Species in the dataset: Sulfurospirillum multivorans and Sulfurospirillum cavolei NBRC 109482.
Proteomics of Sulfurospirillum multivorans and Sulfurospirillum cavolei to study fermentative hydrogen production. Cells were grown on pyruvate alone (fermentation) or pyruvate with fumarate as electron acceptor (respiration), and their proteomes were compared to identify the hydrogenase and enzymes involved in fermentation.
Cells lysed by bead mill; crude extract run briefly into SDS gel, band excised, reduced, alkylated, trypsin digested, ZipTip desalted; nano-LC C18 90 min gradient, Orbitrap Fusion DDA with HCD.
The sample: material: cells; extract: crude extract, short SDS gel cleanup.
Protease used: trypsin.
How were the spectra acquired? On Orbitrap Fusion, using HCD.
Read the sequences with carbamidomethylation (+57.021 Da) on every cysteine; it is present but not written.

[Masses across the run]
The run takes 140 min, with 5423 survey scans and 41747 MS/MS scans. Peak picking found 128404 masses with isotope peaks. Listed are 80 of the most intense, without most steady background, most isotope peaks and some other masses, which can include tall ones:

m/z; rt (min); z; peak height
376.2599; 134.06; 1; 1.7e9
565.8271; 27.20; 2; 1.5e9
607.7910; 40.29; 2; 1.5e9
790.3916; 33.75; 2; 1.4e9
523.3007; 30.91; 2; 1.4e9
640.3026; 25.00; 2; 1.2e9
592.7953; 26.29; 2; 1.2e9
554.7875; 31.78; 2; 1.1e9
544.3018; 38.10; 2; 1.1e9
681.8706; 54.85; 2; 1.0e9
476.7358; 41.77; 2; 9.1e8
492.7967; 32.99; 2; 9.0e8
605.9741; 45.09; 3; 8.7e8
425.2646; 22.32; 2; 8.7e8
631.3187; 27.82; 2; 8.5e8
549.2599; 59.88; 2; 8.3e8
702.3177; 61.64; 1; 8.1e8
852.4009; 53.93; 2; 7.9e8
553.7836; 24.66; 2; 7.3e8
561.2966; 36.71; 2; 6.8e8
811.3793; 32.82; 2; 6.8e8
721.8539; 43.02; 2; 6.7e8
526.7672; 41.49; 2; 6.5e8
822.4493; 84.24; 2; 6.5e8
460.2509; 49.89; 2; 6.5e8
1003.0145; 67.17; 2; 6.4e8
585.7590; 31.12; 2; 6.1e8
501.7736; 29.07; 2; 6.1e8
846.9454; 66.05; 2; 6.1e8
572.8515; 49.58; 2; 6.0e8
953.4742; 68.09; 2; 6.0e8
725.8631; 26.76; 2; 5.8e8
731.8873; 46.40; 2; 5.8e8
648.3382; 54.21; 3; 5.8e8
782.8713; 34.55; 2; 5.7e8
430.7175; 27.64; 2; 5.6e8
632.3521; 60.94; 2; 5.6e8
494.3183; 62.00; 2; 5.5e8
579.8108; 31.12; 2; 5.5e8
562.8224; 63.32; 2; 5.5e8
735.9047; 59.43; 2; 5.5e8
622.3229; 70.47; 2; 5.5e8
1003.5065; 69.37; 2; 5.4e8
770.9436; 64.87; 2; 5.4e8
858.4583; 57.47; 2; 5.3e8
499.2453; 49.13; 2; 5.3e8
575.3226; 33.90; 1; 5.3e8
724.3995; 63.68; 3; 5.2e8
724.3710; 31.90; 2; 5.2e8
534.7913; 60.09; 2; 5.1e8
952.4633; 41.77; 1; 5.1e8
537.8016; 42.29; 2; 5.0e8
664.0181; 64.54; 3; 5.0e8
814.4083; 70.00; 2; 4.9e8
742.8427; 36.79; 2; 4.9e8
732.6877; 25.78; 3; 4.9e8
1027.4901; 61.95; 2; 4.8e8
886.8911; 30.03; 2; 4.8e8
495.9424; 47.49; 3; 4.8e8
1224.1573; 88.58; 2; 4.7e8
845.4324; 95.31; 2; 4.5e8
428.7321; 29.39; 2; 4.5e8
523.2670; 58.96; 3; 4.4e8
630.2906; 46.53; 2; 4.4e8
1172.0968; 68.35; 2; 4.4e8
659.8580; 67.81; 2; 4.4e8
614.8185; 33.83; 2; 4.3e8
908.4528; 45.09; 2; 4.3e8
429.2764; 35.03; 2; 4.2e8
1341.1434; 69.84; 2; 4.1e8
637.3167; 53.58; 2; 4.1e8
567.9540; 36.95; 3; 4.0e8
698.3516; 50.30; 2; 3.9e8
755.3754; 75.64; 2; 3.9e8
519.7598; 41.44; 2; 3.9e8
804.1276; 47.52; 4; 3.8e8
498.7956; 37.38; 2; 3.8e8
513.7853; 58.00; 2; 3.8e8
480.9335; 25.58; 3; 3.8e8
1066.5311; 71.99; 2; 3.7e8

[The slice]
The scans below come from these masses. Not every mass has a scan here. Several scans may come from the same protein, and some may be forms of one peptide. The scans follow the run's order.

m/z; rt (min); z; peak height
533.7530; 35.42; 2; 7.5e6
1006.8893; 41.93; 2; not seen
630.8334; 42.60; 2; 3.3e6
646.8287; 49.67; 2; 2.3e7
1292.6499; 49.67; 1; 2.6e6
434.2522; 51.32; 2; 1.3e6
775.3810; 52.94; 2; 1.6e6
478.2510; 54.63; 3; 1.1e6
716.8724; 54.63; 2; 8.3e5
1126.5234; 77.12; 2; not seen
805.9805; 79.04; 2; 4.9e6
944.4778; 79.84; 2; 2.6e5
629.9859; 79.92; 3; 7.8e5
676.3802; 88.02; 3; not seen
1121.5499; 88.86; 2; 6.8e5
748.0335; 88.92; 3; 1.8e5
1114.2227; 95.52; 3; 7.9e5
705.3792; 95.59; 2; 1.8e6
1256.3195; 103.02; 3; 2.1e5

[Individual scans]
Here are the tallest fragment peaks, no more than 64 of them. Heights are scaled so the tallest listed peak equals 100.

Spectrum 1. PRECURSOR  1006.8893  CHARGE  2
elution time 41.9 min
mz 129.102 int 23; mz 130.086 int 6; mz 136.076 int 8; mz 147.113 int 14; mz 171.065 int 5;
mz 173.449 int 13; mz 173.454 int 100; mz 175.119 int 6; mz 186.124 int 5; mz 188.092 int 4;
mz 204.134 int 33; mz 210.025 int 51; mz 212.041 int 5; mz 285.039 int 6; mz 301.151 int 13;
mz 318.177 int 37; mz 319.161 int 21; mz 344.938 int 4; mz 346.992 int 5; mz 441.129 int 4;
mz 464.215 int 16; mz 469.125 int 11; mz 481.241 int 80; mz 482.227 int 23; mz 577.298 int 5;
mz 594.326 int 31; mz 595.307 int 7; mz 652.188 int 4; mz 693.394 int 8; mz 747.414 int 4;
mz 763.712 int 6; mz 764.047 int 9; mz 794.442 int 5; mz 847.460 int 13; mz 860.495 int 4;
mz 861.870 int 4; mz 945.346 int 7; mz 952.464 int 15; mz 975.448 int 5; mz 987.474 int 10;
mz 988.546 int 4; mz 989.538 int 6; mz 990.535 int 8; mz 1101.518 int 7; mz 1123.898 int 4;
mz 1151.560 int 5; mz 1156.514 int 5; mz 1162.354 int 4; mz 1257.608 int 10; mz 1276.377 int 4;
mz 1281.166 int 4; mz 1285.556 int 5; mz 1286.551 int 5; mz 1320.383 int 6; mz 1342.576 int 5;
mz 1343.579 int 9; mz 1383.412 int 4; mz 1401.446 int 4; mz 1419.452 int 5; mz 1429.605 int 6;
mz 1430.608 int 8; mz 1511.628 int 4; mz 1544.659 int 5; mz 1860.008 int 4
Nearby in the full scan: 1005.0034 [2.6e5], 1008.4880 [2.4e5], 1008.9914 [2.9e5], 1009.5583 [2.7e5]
Interpretation: unknown

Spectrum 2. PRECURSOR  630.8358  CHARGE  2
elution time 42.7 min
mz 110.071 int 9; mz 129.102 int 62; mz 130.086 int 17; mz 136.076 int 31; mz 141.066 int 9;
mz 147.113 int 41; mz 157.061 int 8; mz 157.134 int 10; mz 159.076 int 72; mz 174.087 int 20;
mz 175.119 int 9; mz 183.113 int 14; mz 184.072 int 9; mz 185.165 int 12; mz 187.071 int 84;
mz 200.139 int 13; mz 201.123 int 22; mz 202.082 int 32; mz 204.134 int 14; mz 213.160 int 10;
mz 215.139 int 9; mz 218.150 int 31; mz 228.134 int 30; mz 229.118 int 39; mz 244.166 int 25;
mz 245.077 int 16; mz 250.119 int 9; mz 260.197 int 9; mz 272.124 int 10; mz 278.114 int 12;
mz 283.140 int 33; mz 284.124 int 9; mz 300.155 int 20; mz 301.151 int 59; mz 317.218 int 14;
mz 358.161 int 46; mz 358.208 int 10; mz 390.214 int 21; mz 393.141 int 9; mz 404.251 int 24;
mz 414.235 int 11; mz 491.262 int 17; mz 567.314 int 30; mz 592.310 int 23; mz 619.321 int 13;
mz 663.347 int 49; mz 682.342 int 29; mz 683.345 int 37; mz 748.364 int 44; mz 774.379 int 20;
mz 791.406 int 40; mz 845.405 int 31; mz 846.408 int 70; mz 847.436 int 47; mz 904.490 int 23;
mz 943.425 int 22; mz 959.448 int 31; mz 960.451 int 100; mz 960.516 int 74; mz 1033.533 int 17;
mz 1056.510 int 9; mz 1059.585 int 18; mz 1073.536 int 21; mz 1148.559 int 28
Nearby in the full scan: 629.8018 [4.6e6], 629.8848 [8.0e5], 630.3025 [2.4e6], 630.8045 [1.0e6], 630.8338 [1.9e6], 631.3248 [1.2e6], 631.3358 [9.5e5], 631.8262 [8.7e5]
Interpretation: NSVLVEQTWGK
Probability: 0.99
Matched peaks:
129.102	y(1)-18
130.086	y(1)-17
147.113	y(1)
174.087	a(2)
184.072	b(2)-18
202.082	b(2)
204.134	y(2)
283.140	b(3)-18
284.124	b(3)-17
301.151	b(3)
390.214	y(3)
414.235	b(4)
491.262	y(4)
619.321	y(5)
748.364	y(6)
847.436	y(7)
960.516	y(8)
1059.585	y(9)
Likely interfering peptide: DALNYDYSVAK/2 at m/z 629.80, with b(2) 187.071, y(2) 218.150, b(3) 300.155, y(3) 317.218, y(4) 404.251, y(5) 567.314, y(6) 682.342, y(7) 845.405, y(8) 959.448

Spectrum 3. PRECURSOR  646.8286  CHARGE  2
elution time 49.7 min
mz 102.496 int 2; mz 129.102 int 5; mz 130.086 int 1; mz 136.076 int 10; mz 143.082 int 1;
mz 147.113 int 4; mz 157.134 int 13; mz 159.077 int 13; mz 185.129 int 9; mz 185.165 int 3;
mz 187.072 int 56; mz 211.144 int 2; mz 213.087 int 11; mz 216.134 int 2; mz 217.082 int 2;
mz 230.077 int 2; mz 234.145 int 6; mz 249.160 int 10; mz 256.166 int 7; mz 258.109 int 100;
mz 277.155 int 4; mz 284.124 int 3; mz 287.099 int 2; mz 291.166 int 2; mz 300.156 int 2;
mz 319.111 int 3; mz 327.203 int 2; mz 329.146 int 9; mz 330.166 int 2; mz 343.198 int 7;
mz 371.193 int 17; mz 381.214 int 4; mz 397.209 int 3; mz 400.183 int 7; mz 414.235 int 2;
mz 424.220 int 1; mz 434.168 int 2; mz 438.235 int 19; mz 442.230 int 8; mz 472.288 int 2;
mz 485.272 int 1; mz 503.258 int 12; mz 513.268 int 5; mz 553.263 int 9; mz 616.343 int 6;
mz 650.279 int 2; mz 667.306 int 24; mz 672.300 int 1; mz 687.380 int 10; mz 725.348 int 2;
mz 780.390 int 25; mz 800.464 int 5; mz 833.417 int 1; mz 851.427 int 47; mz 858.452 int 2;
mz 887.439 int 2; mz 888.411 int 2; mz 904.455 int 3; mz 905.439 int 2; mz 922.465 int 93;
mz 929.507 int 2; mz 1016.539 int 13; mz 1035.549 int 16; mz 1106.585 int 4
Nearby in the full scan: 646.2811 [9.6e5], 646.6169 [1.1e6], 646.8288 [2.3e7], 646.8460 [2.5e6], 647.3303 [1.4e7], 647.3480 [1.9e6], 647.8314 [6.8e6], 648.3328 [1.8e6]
Interpretation: DAAIAAINDGFSK
Probability: 0.99
Matched peaks:
129.102	y(1)-18
130.086	y(1)-17
143.082	AA internal
147.113	y(1)
157.134	AI-28 internal
159.077	a(2)
185.129	AI internal
187.072	b(2)
216.134	y(2)-18
230.077	ND internal
234.145	y(2)
256.166	AAI internal
258.109	b(3)
287.099	NDG internal
327.203	AAIA internal
343.198	a(4)
371.193	b(4)
381.214	y(3)
400.183	INDG internal
414.235	a(5)
424.220	b(5)-18
434.168	NDGF internal
438.235	y(4)
442.230	b(5)
485.272	a(6)
513.268	b(6)
553.263	y(5)
650.279	y(6)-17
667.306	y(6)
780.390	y(7)
833.417	y(8)-18
851.427	y(8)
904.455	y(9)-18
905.439	y(9)-17
922.465	y(9)
1035.549	y(10)
1106.585	y(11)
Likely interfering peptide: YLSELALPSGSR/2 at m/z 646.85, with b(2) 277.155, y(5) 503.258, y(6) 616.343, y(7) 687.380, y(8) 800.464, y(9) 929.507, y(10) 1016.539

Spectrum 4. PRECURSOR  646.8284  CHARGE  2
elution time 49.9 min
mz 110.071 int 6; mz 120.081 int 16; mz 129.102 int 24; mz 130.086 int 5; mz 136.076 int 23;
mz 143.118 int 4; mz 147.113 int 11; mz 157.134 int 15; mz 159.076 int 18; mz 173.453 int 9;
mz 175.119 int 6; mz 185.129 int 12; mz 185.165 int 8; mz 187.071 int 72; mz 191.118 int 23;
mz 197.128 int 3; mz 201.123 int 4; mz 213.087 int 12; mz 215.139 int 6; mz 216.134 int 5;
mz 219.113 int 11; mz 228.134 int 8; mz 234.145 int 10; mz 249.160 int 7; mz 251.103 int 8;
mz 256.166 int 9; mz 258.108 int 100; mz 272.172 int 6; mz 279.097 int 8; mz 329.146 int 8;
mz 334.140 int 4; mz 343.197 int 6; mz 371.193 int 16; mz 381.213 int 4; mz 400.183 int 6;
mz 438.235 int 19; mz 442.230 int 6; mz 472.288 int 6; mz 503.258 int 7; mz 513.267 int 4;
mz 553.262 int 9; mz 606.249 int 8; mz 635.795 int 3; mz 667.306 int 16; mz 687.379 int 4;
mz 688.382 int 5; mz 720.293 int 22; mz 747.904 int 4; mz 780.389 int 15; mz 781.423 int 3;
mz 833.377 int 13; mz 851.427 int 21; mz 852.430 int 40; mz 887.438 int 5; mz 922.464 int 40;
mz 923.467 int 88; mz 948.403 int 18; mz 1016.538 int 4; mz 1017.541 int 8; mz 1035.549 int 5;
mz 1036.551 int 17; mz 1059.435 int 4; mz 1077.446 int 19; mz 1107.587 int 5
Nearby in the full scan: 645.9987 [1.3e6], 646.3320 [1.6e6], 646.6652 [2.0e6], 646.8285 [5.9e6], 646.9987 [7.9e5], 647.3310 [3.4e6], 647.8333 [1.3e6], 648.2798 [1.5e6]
The same precursor as scan 3 and at about the same time. Recurring here: that scan's y(3), y(4), y(5), y(6), y(7), y(8), y(9) and y(10).
Interpretation: DAAIAAINDGFSK
Probability: 0.99
Matched peaks:
120.081	immonium F
129.102	y(1)-18
130.086	y(1)-17
147.113	y(1)
157.134	AI-28 internal
159.076	a(2)
185.129	AI internal
187.071	b(2)
216.134	y(2)-18
228.134	IN internal
234.145	y(2)
256.166	AAI internal
258.108	b(3)
343.197	a(4)
371.193	b(4)
381.213	y(3)
400.183	INDG internal
438.235	y(4)
442.230	b(5)
513.267	b(6)
553.262	y(5)
667.306	y(6)
780.389	y(7)
851.427	y(8)
922.464	y(9)
1017.541	y(10)-18
1035.549	y(10)

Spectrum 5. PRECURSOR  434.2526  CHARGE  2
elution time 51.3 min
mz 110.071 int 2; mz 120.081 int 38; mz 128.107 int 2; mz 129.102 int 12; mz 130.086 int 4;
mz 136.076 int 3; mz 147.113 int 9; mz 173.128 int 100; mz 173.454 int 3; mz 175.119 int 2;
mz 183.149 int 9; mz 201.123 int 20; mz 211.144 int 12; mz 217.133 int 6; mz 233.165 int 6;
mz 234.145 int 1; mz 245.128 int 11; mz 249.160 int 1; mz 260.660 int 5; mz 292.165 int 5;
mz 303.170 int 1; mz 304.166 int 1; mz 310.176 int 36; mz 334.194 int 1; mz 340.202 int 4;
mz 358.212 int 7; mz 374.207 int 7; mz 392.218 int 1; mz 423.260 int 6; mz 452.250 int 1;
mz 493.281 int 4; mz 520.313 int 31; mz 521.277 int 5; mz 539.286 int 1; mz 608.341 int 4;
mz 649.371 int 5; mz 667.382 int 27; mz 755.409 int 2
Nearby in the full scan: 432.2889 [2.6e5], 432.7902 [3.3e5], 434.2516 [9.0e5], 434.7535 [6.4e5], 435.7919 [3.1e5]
Interpretation: SLFPIYK
Probability: 0.99
Matched peaks:
120.081	immonium F
129.102	y(1)-18
130.086	y(1)-17
136.076	immonium Y
147.113	y(1)
173.128	a(2)
183.149	PI-28 internal
201.123	b(2)
211.144	PI internal
217.133	FP-28 internal
245.128	FP internal
260.660	y(4)^2
292.165	y(2)-18
310.176	y(2)
334.194	y(5)^2
358.212	LFP internal
374.207	PIY internal
423.260	y(3)
520.313	y(4)
521.277	FPIY internal
667.382	y(5)

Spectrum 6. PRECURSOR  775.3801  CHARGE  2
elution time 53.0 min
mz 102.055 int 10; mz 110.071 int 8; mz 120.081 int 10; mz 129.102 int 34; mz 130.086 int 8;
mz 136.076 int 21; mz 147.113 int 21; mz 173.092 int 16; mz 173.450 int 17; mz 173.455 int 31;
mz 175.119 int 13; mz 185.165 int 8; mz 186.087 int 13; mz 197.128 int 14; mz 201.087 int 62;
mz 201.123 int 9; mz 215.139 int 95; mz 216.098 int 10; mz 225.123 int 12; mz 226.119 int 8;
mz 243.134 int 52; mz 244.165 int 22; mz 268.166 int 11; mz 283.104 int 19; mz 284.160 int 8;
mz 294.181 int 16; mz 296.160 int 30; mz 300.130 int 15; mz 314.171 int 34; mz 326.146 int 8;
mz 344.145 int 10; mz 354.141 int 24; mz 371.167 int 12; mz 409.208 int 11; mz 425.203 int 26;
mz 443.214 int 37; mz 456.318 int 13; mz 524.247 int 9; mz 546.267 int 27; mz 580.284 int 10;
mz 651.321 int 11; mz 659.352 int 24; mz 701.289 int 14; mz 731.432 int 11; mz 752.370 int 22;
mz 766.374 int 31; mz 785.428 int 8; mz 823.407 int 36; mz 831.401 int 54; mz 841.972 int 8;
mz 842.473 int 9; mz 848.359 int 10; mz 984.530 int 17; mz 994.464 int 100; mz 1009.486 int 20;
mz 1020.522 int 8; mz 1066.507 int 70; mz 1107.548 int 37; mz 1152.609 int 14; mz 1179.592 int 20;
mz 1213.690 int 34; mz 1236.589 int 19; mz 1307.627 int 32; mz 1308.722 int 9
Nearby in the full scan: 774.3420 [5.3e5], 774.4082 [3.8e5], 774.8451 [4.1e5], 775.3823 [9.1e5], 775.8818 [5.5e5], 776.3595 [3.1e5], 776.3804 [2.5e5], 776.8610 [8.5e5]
Interpretation: EIAEIYGDIHDFK
Probability: 0.99
Matched peaks:
102.055	a(1)
110.071	immonium H
120.081	immonium F
129.102	y(1)-18
130.086	y(1)-17
136.076	immonium Y
147.113	y(1)
173.092	AE-28 internal
201.087	AE internal
215.139	a(2)
225.123	b(2)-18
243.134	b(2)
294.181	y(2)
296.160	b(3)-18
314.171	b(3)
409.208	y(3)
425.203	b(4)-18
443.214	b(4)
546.267	y(4)
659.352	y(5)
766.374	prec-18^2
831.401	y(7)
994.464	y(8)
1107.548	y(9)
1236.589	y(10)
1307.627	y(11)

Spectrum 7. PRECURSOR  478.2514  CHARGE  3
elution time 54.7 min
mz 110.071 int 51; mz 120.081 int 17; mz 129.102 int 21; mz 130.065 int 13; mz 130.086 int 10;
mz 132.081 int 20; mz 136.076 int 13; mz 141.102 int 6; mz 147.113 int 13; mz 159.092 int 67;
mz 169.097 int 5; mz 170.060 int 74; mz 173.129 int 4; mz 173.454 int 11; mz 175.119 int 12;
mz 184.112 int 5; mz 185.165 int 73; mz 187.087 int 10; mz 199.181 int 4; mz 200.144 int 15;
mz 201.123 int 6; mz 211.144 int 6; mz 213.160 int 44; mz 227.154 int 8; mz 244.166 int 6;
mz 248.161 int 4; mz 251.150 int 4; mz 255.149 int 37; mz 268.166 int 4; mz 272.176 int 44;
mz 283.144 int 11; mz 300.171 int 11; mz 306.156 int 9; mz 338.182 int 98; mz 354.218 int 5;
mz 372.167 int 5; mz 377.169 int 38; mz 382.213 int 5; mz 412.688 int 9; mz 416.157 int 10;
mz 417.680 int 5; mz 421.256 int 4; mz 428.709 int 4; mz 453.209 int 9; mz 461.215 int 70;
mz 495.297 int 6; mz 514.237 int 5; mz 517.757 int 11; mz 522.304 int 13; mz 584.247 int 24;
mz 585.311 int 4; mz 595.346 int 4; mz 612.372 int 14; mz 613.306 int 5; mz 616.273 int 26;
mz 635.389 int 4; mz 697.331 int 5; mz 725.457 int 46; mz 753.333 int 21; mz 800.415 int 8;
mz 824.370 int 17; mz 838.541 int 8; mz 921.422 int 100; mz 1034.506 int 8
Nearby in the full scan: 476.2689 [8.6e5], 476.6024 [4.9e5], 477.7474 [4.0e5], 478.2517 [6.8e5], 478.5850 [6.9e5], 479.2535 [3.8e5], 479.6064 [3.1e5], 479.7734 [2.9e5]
Interpretation: WLVIPAHYDYR
Probability: 0.99
Matched peaks:
110.071	immonium H
136.076	immonium Y
141.102	PA-28 internal
159.092	immonium W
169.097	PA internal
175.119	y(1)
185.165	LV-28 internal
211.144	IP internal
213.160	LV internal
272.176	a(2)
300.171	b(2)
306.156	PAH internal
338.182	y(2)
372.167	AHY internal
377.169	y(5)^2
412.688	y(6)^2
416.157	HYD internal
453.209	y(3)
461.215	y(7)^2
517.757	y(8)^2
584.247	PAHYD internal
616.273	y(4)
753.333	y(5)
824.370	y(6)
921.422	y(7)
1034.506	y(8)
Likely interfering peptide: KIGSLDADITVFR/3 at m/z 478.94, with y(3) 421.256, y(4) 522.304, y(5) 635.389, b(8) 800.415

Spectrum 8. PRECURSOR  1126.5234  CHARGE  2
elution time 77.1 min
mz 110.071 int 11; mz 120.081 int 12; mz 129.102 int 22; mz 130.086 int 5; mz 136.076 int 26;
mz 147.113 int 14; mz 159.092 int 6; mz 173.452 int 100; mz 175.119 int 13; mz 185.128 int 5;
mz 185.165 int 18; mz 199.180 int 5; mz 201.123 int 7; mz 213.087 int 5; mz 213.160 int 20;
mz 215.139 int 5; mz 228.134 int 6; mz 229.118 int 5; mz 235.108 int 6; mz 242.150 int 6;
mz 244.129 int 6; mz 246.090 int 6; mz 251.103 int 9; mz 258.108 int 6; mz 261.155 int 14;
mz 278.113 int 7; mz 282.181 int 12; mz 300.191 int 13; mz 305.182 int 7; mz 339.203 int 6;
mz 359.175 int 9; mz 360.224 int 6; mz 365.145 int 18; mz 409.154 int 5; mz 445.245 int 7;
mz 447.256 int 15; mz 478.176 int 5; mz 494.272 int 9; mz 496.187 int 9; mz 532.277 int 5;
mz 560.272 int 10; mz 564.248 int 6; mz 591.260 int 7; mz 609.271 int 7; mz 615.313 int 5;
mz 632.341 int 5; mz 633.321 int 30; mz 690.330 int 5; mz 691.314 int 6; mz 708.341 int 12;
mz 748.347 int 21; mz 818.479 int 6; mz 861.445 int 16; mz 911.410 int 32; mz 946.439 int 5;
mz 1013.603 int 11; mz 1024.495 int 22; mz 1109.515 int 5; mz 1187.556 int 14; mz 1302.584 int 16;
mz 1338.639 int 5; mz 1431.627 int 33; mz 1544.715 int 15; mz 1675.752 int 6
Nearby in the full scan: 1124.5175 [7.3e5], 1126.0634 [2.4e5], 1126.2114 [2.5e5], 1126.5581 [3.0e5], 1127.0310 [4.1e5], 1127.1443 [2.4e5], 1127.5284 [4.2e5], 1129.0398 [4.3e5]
Interpretation: LVSYNMIEDYIYDGESVNK
Probability: 0.99
Matched peaks:
129.102	y(1)-18
130.086	y(1)-17
136.076	immonium Y
147.113	y(1)
185.165	a(2)
213.160	b(2)
244.129	y(2)-17
246.090	NM internal
251.103	SY internal
261.155	y(2)
278.113	YN internal
282.181	b(3)-18
300.191	b(3)
359.175	NMI internal
360.224	y(3)
365.145	SYN internal
409.154	YNM internal
445.245	b(4)-18
447.256	y(4)
496.187	SYNM internal
560.272	b(5)-17
615.313	y(6)-18
633.321	y(6)
690.330	b(6)-18
691.314	b(6)-17
708.341	b(6)
748.347	y(7)
911.410	y(8)
1024.495	y(9)
1187.556	y(10)
1302.584	y(11)
1431.627	y(12)
1544.715	y(13)
1675.752	y(14)

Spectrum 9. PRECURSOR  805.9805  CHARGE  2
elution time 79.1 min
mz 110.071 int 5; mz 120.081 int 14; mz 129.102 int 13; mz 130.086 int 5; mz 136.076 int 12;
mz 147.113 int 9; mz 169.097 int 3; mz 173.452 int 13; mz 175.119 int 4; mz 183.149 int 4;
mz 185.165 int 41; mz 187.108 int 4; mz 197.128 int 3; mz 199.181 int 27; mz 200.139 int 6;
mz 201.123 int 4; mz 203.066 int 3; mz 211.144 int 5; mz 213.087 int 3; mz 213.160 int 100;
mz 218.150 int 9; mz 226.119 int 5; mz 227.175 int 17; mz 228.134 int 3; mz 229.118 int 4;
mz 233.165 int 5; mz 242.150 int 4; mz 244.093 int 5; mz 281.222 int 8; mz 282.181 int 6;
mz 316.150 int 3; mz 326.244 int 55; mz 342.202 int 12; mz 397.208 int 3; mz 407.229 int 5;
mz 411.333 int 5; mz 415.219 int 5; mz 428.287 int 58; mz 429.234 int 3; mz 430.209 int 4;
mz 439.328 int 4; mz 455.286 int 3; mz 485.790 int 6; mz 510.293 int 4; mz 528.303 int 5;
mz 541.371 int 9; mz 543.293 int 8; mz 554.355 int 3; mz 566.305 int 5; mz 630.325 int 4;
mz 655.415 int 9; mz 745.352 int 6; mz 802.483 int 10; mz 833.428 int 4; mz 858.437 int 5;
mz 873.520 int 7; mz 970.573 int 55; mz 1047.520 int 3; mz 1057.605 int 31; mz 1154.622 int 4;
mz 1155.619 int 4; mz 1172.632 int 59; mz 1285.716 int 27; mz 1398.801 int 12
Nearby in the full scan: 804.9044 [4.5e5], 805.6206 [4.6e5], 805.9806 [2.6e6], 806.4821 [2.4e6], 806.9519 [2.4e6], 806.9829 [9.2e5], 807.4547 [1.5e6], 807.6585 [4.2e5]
Interpretation: VLLIDSPAFNLPLAK
Probability: 0.99
Matched peaks:
120.081	immonium F
129.102	y(1)-18
130.086	y(1)-17
147.113	y(1)
169.097	PA internal
183.149	LP-28 internal
185.165	a(2)
199.181	LL-28 internal
200.139	y(2)-18
201.123	y(2)-17
203.066	DS internal
211.144	LP internal
213.160	b(2)
218.150	y(2)
227.175	LL internal
228.134	NL internal
229.118	ID internal
282.181	PLA internal
316.150	IDS internal
326.244	b(3)
342.202	LID internal
411.333	a(4)
428.287	y(4)
429.234	LIDS internal
430.209	PAFN internal
439.328	b(4)
455.286	LLID internal
485.790	y(9)^2
541.371	y(5)
543.293	PAFNL internal
554.355	b(5)
655.415	y(6)
802.483	y(7)
873.520	y(8)
970.573	y(9)
1057.605	y(10)
1154.622	y(11)-18
1155.619	y(11)-18 13C
1172.632	y(11)
1285.716	y(12)
1398.801	y(13)

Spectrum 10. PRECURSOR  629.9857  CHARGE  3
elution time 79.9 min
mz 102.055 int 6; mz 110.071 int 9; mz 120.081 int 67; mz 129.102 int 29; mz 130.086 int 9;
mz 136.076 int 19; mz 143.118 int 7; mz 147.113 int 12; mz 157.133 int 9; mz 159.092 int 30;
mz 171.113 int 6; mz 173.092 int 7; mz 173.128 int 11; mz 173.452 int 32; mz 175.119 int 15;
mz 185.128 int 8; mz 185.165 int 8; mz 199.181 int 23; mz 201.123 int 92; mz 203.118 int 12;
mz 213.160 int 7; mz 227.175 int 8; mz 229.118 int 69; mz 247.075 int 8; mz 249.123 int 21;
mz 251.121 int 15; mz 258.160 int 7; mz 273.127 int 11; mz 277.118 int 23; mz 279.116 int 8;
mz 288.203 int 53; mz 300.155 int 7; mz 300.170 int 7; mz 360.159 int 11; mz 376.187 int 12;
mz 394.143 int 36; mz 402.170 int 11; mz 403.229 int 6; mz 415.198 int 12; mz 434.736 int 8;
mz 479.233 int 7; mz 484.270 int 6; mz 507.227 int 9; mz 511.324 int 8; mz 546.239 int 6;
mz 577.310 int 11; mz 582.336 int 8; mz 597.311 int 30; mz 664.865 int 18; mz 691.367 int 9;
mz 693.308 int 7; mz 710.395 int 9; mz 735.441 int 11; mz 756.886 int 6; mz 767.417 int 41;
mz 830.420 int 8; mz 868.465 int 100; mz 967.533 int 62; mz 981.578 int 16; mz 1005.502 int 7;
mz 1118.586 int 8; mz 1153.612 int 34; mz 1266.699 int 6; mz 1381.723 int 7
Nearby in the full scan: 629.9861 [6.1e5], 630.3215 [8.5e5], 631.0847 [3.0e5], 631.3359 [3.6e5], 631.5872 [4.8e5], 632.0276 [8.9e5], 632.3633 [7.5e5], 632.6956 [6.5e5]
Interpretation: VEFMDLWVTGLGHDIR
Probability: 0.99
Matched peaks:
102.055	immonium E
110.071	immonium H
120.081	immonium F
143.118	GL-28 internal
159.092	immonium W
171.113	GL internal
175.119	y(1)
201.123	a(2)
229.118	b(2)
247.075	MD internal
249.123	EF-28 internal
251.121	FM-28 internal
277.118	EF internal
279.116	FM internal
288.203	y(2)
300.170	LW internal
360.159	MDL internal
376.187	b(3)
394.143	FMD internal
403.229	y(3)
415.198	DLW internal
434.736	y(8)^2
479.233	a(4)
484.270	y(9)^2
507.227	b(4)
546.239	MDLW internal
577.310	y(10)^2
597.311	y(5)
691.367	y(12)^2
710.395	y(6)
756.886	y(13)^2
767.417	y(7)
830.420	y(14)^2
868.465	y(8)
967.533	y(9)
1153.612	y(10)
1266.699	y(11)
1381.723	y(12)

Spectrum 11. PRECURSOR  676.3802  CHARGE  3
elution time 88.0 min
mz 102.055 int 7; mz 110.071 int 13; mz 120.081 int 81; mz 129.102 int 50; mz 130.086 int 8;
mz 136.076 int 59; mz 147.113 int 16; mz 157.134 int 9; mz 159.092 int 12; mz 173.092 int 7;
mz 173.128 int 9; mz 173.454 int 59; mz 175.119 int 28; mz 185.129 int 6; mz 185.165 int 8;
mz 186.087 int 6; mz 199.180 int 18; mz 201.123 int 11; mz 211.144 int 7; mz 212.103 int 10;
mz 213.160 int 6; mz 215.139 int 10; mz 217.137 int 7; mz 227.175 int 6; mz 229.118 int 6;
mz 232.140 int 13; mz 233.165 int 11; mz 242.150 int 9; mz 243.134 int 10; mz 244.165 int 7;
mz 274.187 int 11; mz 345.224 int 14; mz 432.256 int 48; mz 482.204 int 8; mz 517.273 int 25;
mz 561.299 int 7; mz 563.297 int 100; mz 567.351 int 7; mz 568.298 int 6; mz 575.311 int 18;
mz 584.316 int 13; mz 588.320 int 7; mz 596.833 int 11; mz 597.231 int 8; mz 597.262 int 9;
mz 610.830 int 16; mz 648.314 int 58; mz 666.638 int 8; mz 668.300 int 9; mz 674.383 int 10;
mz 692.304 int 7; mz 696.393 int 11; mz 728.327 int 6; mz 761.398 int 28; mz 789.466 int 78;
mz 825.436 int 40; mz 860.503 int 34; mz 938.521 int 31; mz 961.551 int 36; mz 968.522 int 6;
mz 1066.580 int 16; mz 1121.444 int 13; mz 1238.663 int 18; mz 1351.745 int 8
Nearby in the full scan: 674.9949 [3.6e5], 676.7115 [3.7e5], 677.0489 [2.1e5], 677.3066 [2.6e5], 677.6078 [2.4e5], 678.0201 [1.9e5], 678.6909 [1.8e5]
Interpretation: KPLDIEELQTALIMSLGR
Probability: 0.99
Matched peaks:
102.055	immonium E
157.134	AL-28 internal
173.092	TA internal
173.128	SL-28 internal
175.119	y(1)
185.129	AL internal
199.180	LI-28 internal
201.123	SL internal
211.144	PL internal
215.139	IE-28 internal
227.175	LI internal
229.118	LD internal
232.140	y(2)
242.150	LQ internal
243.134	IE internal
345.224	y(3)
432.256	y(4)
563.297	y(5)
567.351	b(5)
568.298	PLDIE internal
575.311	b(10)-18^2
584.316	b(10)^2
610.830	b(11)-18^2
696.393	b(6)
789.466	y(7)
825.436	b(7)
860.503	y(8)
938.521	b(8)
961.551	y(9)
1066.580	b(9)
1238.663	b(11)
1351.745	b(12)

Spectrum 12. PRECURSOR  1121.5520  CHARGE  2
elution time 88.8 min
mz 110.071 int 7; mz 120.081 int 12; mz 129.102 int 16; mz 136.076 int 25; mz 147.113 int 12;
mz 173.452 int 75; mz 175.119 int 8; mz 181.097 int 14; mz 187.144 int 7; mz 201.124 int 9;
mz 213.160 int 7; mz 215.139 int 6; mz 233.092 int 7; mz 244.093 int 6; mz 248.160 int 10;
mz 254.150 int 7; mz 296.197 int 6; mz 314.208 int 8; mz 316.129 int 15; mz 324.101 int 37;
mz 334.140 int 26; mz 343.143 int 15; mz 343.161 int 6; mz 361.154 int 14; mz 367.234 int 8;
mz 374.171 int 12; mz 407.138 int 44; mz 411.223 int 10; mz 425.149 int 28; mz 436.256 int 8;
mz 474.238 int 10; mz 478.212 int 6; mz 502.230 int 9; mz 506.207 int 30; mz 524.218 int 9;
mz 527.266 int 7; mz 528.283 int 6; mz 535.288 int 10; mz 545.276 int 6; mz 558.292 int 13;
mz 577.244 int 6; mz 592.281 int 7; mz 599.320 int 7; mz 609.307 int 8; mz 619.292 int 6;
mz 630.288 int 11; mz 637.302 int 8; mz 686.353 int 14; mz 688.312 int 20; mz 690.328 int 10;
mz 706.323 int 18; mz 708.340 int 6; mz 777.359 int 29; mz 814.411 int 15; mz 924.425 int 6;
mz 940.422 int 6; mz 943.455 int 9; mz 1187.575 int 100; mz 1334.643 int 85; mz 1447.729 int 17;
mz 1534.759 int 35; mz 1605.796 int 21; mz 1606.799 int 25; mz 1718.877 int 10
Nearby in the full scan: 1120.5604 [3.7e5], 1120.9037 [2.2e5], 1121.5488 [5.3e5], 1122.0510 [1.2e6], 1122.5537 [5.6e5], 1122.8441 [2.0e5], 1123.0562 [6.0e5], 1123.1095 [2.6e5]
Interpretation: YCTVLASIFPFEQQFYTK
Probability: 0.99
Matched peaks:
120.081	immonium F
129.102	y(1)-18
136.076	immonium Y
147.113	y(1)
201.124	TV internal
213.160	VL internal
248.160	y(2)
296.197	TVL-18 internal
314.208	TVL internal
324.101	b(2)
343.143	CTV-18 internal
361.154	CTV internal
374.171	PFE internal
407.138	b(3)-18
411.223	y(3)
425.149	b(3)
474.238	CTVL internal
502.230	PFEQ internal
506.207	b(4)-18
524.218	b(4)
558.292	y(4)
609.307	a(5)
619.292	b(5)-18
630.288	PFEQQ internal
637.302	b(5)
686.353	y(5)
690.328	b(6)-18
708.340	b(6)
777.359	b(7)-18
814.411	y(6)
943.455	y(7)
1187.575	y(9)
1334.643	y(10)
1447.729	y(11)
1534.759	y(12)
1605.796	y(13)
1606.799	y(13) 13C
1718.877	y(14)

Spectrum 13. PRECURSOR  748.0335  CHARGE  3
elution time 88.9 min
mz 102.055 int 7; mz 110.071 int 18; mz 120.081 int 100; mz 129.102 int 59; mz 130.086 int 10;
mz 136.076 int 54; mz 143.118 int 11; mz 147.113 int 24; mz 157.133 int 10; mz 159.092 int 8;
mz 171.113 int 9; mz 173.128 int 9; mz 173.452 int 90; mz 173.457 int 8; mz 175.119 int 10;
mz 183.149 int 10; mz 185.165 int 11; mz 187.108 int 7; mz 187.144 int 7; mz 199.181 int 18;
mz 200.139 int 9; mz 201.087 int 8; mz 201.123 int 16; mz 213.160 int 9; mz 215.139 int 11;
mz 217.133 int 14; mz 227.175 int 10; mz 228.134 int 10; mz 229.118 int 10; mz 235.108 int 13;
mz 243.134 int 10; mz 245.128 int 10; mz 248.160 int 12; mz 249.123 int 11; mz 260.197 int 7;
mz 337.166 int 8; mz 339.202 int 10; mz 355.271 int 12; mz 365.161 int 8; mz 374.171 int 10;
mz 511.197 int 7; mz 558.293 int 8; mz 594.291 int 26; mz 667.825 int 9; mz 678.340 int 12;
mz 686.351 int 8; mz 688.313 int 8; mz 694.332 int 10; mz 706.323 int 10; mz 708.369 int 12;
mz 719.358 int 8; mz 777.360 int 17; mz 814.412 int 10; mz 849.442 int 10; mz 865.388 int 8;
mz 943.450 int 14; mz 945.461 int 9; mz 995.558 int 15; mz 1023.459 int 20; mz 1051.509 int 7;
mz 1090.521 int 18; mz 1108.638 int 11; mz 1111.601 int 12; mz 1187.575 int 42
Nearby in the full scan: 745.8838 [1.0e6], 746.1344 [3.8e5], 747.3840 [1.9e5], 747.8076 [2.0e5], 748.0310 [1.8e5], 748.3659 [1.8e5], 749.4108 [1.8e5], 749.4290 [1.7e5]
The same neutral mass as scan 12, at another charge and at about the same time. Shared peaks include that scan's y(1), y(2), y(4), y(5), y(6), y(7) and y(9).
Interpretation: YCTVLASIFPFEQQFYTK
Probability: 0.99
Matched peaks:
102.055	immonium E
120.081	immonium F
129.102	y(1)-18
130.086	y(1)-17
136.076	immonium Y
147.113	y(1)
248.160	y(2)
374.171	PFE internal
558.293	y(4)
594.291	y(9)^2
667.825	y(10)^2
686.351	y(5)
777.360	b(7)-18
814.412	y(6)
943.450	y(7)
1090.521	y(8)
1187.575	y(9)

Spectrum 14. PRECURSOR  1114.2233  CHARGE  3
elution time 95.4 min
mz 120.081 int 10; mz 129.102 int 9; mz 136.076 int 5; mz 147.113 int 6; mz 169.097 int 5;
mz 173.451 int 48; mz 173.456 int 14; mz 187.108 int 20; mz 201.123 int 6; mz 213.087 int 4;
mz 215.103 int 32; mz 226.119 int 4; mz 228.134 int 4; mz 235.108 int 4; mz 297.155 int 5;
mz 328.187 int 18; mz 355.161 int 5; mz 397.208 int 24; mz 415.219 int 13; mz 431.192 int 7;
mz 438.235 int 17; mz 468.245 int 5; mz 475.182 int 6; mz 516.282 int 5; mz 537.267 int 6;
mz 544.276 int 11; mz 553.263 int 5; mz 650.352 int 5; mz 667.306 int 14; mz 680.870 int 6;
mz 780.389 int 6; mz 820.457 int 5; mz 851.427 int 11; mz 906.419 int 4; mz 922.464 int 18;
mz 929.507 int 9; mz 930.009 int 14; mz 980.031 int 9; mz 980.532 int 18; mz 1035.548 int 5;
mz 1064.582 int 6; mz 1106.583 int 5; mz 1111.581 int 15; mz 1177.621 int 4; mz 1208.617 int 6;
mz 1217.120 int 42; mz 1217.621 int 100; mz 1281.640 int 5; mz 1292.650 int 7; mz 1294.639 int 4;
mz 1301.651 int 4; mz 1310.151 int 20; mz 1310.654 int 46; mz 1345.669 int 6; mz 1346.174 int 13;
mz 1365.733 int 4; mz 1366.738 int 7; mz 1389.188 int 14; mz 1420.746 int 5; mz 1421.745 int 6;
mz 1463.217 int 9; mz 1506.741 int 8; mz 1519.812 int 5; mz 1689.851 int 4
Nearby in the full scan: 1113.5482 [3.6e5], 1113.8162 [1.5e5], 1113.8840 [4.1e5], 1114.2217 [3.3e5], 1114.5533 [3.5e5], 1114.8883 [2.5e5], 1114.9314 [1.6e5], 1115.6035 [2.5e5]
Interpretation: DVLSFSAGEPDFDTPQIVKDAAIAAINDGFSK selected as M+2
Probability: 0.99
Matched peaks:
120.081	immonium F
129.102	y(1)-18
147.113	y(1)
187.108	a(2)
201.123	LS internal
213.087	PD internal
215.103	b(2)
226.119	PQ internal
228.134	IN internal
235.108	SF internal
328.187	b(3)
355.161	AGEP internal
397.208	b(4)-18
415.219	b(4)
438.235	y(4)
475.182	PDFD internal
544.276	b(5)-18
553.263	y(5)
667.306	y(6)
780.389	y(7)
851.427	y(8)
906.419	b(9)
922.464	y(9)
929.507	y(18)^2
930.009	y(18)^2 13C
980.031	y(19)^2
980.532	y(19)^2 13C
1035.548	y(10)
1106.583	y(11)
1177.621	y(12)
1208.617	y(23)-17^2
1217.120	y(23)^2
1217.621	y(23)^2 13C
1281.640	y(24)^2
1292.650	y(13)
1310.151	y(25)^2
1310.654	y(25)^2 13C
1345.669	y(26)^2
1346.174	y(26)^2 13C
1389.188	y(27)^2
1420.746	y(14)
1421.745	y(14) 13C
1519.812	y(15)

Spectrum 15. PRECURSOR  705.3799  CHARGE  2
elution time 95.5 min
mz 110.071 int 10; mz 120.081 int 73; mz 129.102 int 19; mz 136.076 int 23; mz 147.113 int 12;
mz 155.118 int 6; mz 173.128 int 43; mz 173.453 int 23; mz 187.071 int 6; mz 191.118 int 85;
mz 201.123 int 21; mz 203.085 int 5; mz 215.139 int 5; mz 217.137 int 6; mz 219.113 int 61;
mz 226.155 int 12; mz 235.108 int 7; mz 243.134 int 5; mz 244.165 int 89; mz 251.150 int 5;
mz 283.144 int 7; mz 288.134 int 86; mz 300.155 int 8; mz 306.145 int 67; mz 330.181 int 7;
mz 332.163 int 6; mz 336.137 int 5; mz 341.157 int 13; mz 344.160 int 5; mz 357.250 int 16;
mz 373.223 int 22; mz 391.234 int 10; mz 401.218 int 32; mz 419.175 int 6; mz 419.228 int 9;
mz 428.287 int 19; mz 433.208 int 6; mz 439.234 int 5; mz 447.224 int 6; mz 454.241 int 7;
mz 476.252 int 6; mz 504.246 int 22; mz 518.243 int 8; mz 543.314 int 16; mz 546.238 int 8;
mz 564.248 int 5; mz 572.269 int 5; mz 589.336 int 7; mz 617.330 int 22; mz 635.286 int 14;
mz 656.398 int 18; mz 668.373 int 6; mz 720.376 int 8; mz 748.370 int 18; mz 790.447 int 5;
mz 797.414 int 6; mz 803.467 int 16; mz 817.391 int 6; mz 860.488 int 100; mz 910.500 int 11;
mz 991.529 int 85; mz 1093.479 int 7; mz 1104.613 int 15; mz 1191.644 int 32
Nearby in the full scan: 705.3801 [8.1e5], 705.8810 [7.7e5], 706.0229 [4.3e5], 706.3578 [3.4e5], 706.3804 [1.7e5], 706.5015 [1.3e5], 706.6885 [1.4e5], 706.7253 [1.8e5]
Interpretation: AFSIMGFLDALPK
Probability: 0.99
Matched peaks:
120.081	immonium F
129.102	y(1)-18
147.113	y(1)
173.128	SI-28 internal
187.071	DA internal
191.118	a(2)
201.123	SI internal
219.113	b(2)
226.155	y(2)-18
235.108	FS internal
244.165	y(2)
288.134	b(3)-18
300.155	LDA internal
306.145	b(3)
332.163	SIM internal
336.137	MGF internal
357.250	y(3)
391.234	a(4)
401.218	b(4)-18
419.228	b(4)
428.287	y(4)
433.208	GFLD internal
447.224	FLDA internal
543.314	y(5)
656.398	y(6)
803.467	y(7)
860.488	y(8)
991.529	y(9)
1104.613	y(10)
1191.644	y(11)

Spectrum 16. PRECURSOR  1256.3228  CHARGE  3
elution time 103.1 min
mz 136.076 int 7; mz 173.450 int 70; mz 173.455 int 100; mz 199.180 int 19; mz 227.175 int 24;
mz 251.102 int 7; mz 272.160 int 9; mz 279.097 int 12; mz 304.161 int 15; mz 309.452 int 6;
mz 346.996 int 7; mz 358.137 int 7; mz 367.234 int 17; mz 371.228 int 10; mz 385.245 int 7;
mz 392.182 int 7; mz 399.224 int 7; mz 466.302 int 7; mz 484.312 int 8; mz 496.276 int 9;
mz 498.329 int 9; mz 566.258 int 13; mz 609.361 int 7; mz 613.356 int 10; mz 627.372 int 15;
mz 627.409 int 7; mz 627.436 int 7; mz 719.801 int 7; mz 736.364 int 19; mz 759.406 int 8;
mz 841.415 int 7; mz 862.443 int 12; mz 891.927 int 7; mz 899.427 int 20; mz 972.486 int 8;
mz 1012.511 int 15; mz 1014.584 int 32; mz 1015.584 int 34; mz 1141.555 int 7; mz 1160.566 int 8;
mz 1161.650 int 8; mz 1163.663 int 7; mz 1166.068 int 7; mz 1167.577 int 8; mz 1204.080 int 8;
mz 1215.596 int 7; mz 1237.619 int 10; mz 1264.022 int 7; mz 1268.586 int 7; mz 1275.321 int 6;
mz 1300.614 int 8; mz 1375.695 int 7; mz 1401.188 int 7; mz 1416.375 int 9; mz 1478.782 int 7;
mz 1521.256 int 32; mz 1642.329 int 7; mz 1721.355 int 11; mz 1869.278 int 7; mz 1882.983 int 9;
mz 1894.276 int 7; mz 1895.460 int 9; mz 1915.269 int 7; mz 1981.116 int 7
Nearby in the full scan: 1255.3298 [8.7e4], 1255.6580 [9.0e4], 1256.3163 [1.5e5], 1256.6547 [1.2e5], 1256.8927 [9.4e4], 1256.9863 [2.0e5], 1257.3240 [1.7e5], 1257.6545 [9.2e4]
Interpretation: LLVSALEPSANLHLEPILNALEQCEIYGIFDER
Probability: 0.90
Matched peaks:
136.076	immonium Y
199.180	a(2)
227.175	b(2)
272.160	SAL internal
304.161	y(2)
371.228	LVSA internal
466.302	b(5)-18
484.312	b(5)
566.258	y(4)
736.364	y(6)
899.427	y(7)
1012.511	y(8)
1141.555	y(9)
1521.256	y(26)^2
1642.329	y(28)^2
1721.355	y(30)^2

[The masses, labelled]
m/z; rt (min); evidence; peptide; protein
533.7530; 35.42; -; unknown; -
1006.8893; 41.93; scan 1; unknown; -
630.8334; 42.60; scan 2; NSVLVEQTWGK; Lipoprotein (A0AA86E356)
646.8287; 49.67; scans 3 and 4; DAAIAAINDGFSK; aspC
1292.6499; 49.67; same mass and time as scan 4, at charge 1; DAAIAAINDGFSK; aspC
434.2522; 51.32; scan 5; SLFPIYK; lpxB
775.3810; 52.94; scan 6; EIAEIYGDIHDFK; lpxB
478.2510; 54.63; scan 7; WLVIPAHYDYR; lpxB
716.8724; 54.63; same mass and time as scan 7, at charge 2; WLVIPAHYDYR; lpxB
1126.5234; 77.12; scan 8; LVSYNMIEDYIYDGESVNK; Two-component regulator (A0AA86DY48)
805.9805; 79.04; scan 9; VLLIDSPAFNLPLAK; lpxB
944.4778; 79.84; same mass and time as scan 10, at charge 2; VEFMDLWVTGLGHDIR; Lipoprotein (A0AA86E356)
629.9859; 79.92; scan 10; VEFMDLWVTGLGHDIR; Lipoprotein (A0AA86E356)
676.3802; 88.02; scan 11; KPLDIEELQTALIMSLGR; Two-component regulator (A0AA86DY48)
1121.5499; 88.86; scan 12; YCTVLASIFPFEQQFYTK; lpxB
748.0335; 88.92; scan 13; YCTVLASIFPFEQQFYTK; lpxB
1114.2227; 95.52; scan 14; DVLSFSAGEPDFDTPQIVKDAAIAAINDGFSK selected as M+2; aspC
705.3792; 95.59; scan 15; AFSIMGFLDALPK; lpxB
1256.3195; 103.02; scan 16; LLVSALEPSANLHLEPILNALEQCEIYGIFDER; lpxB

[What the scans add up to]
- Scans 2 and 10: 2 peptides of Lipoprotein (SMUL_2199, A0AA86E356). These scans cover residues 60-70 and 76-91 of its 160 residues.
- Scans 3, 4 and 14: 2 peptides of Aspartate aminotransferase (aspC, A0AA86ALJ5). These scans cover residues 16-47 of its 375 residues.
- Scans 5, 6, 7, 9, 12, 13, 15 and 16: 7 peptides of Lipid-A-disaccharide synthase (lpxB, A0AA86AJS2). These scans cover residues 3-35, 45-57, 78-92, 125-142, 180-186 and 198-221 of its 344 residues.
- Scans 8 and 11: 2 peptides of Two-component regulator (SMUL_1523, A0AA86DY48). These scans cover residues 112-129 and 177-195 of its 229 residues.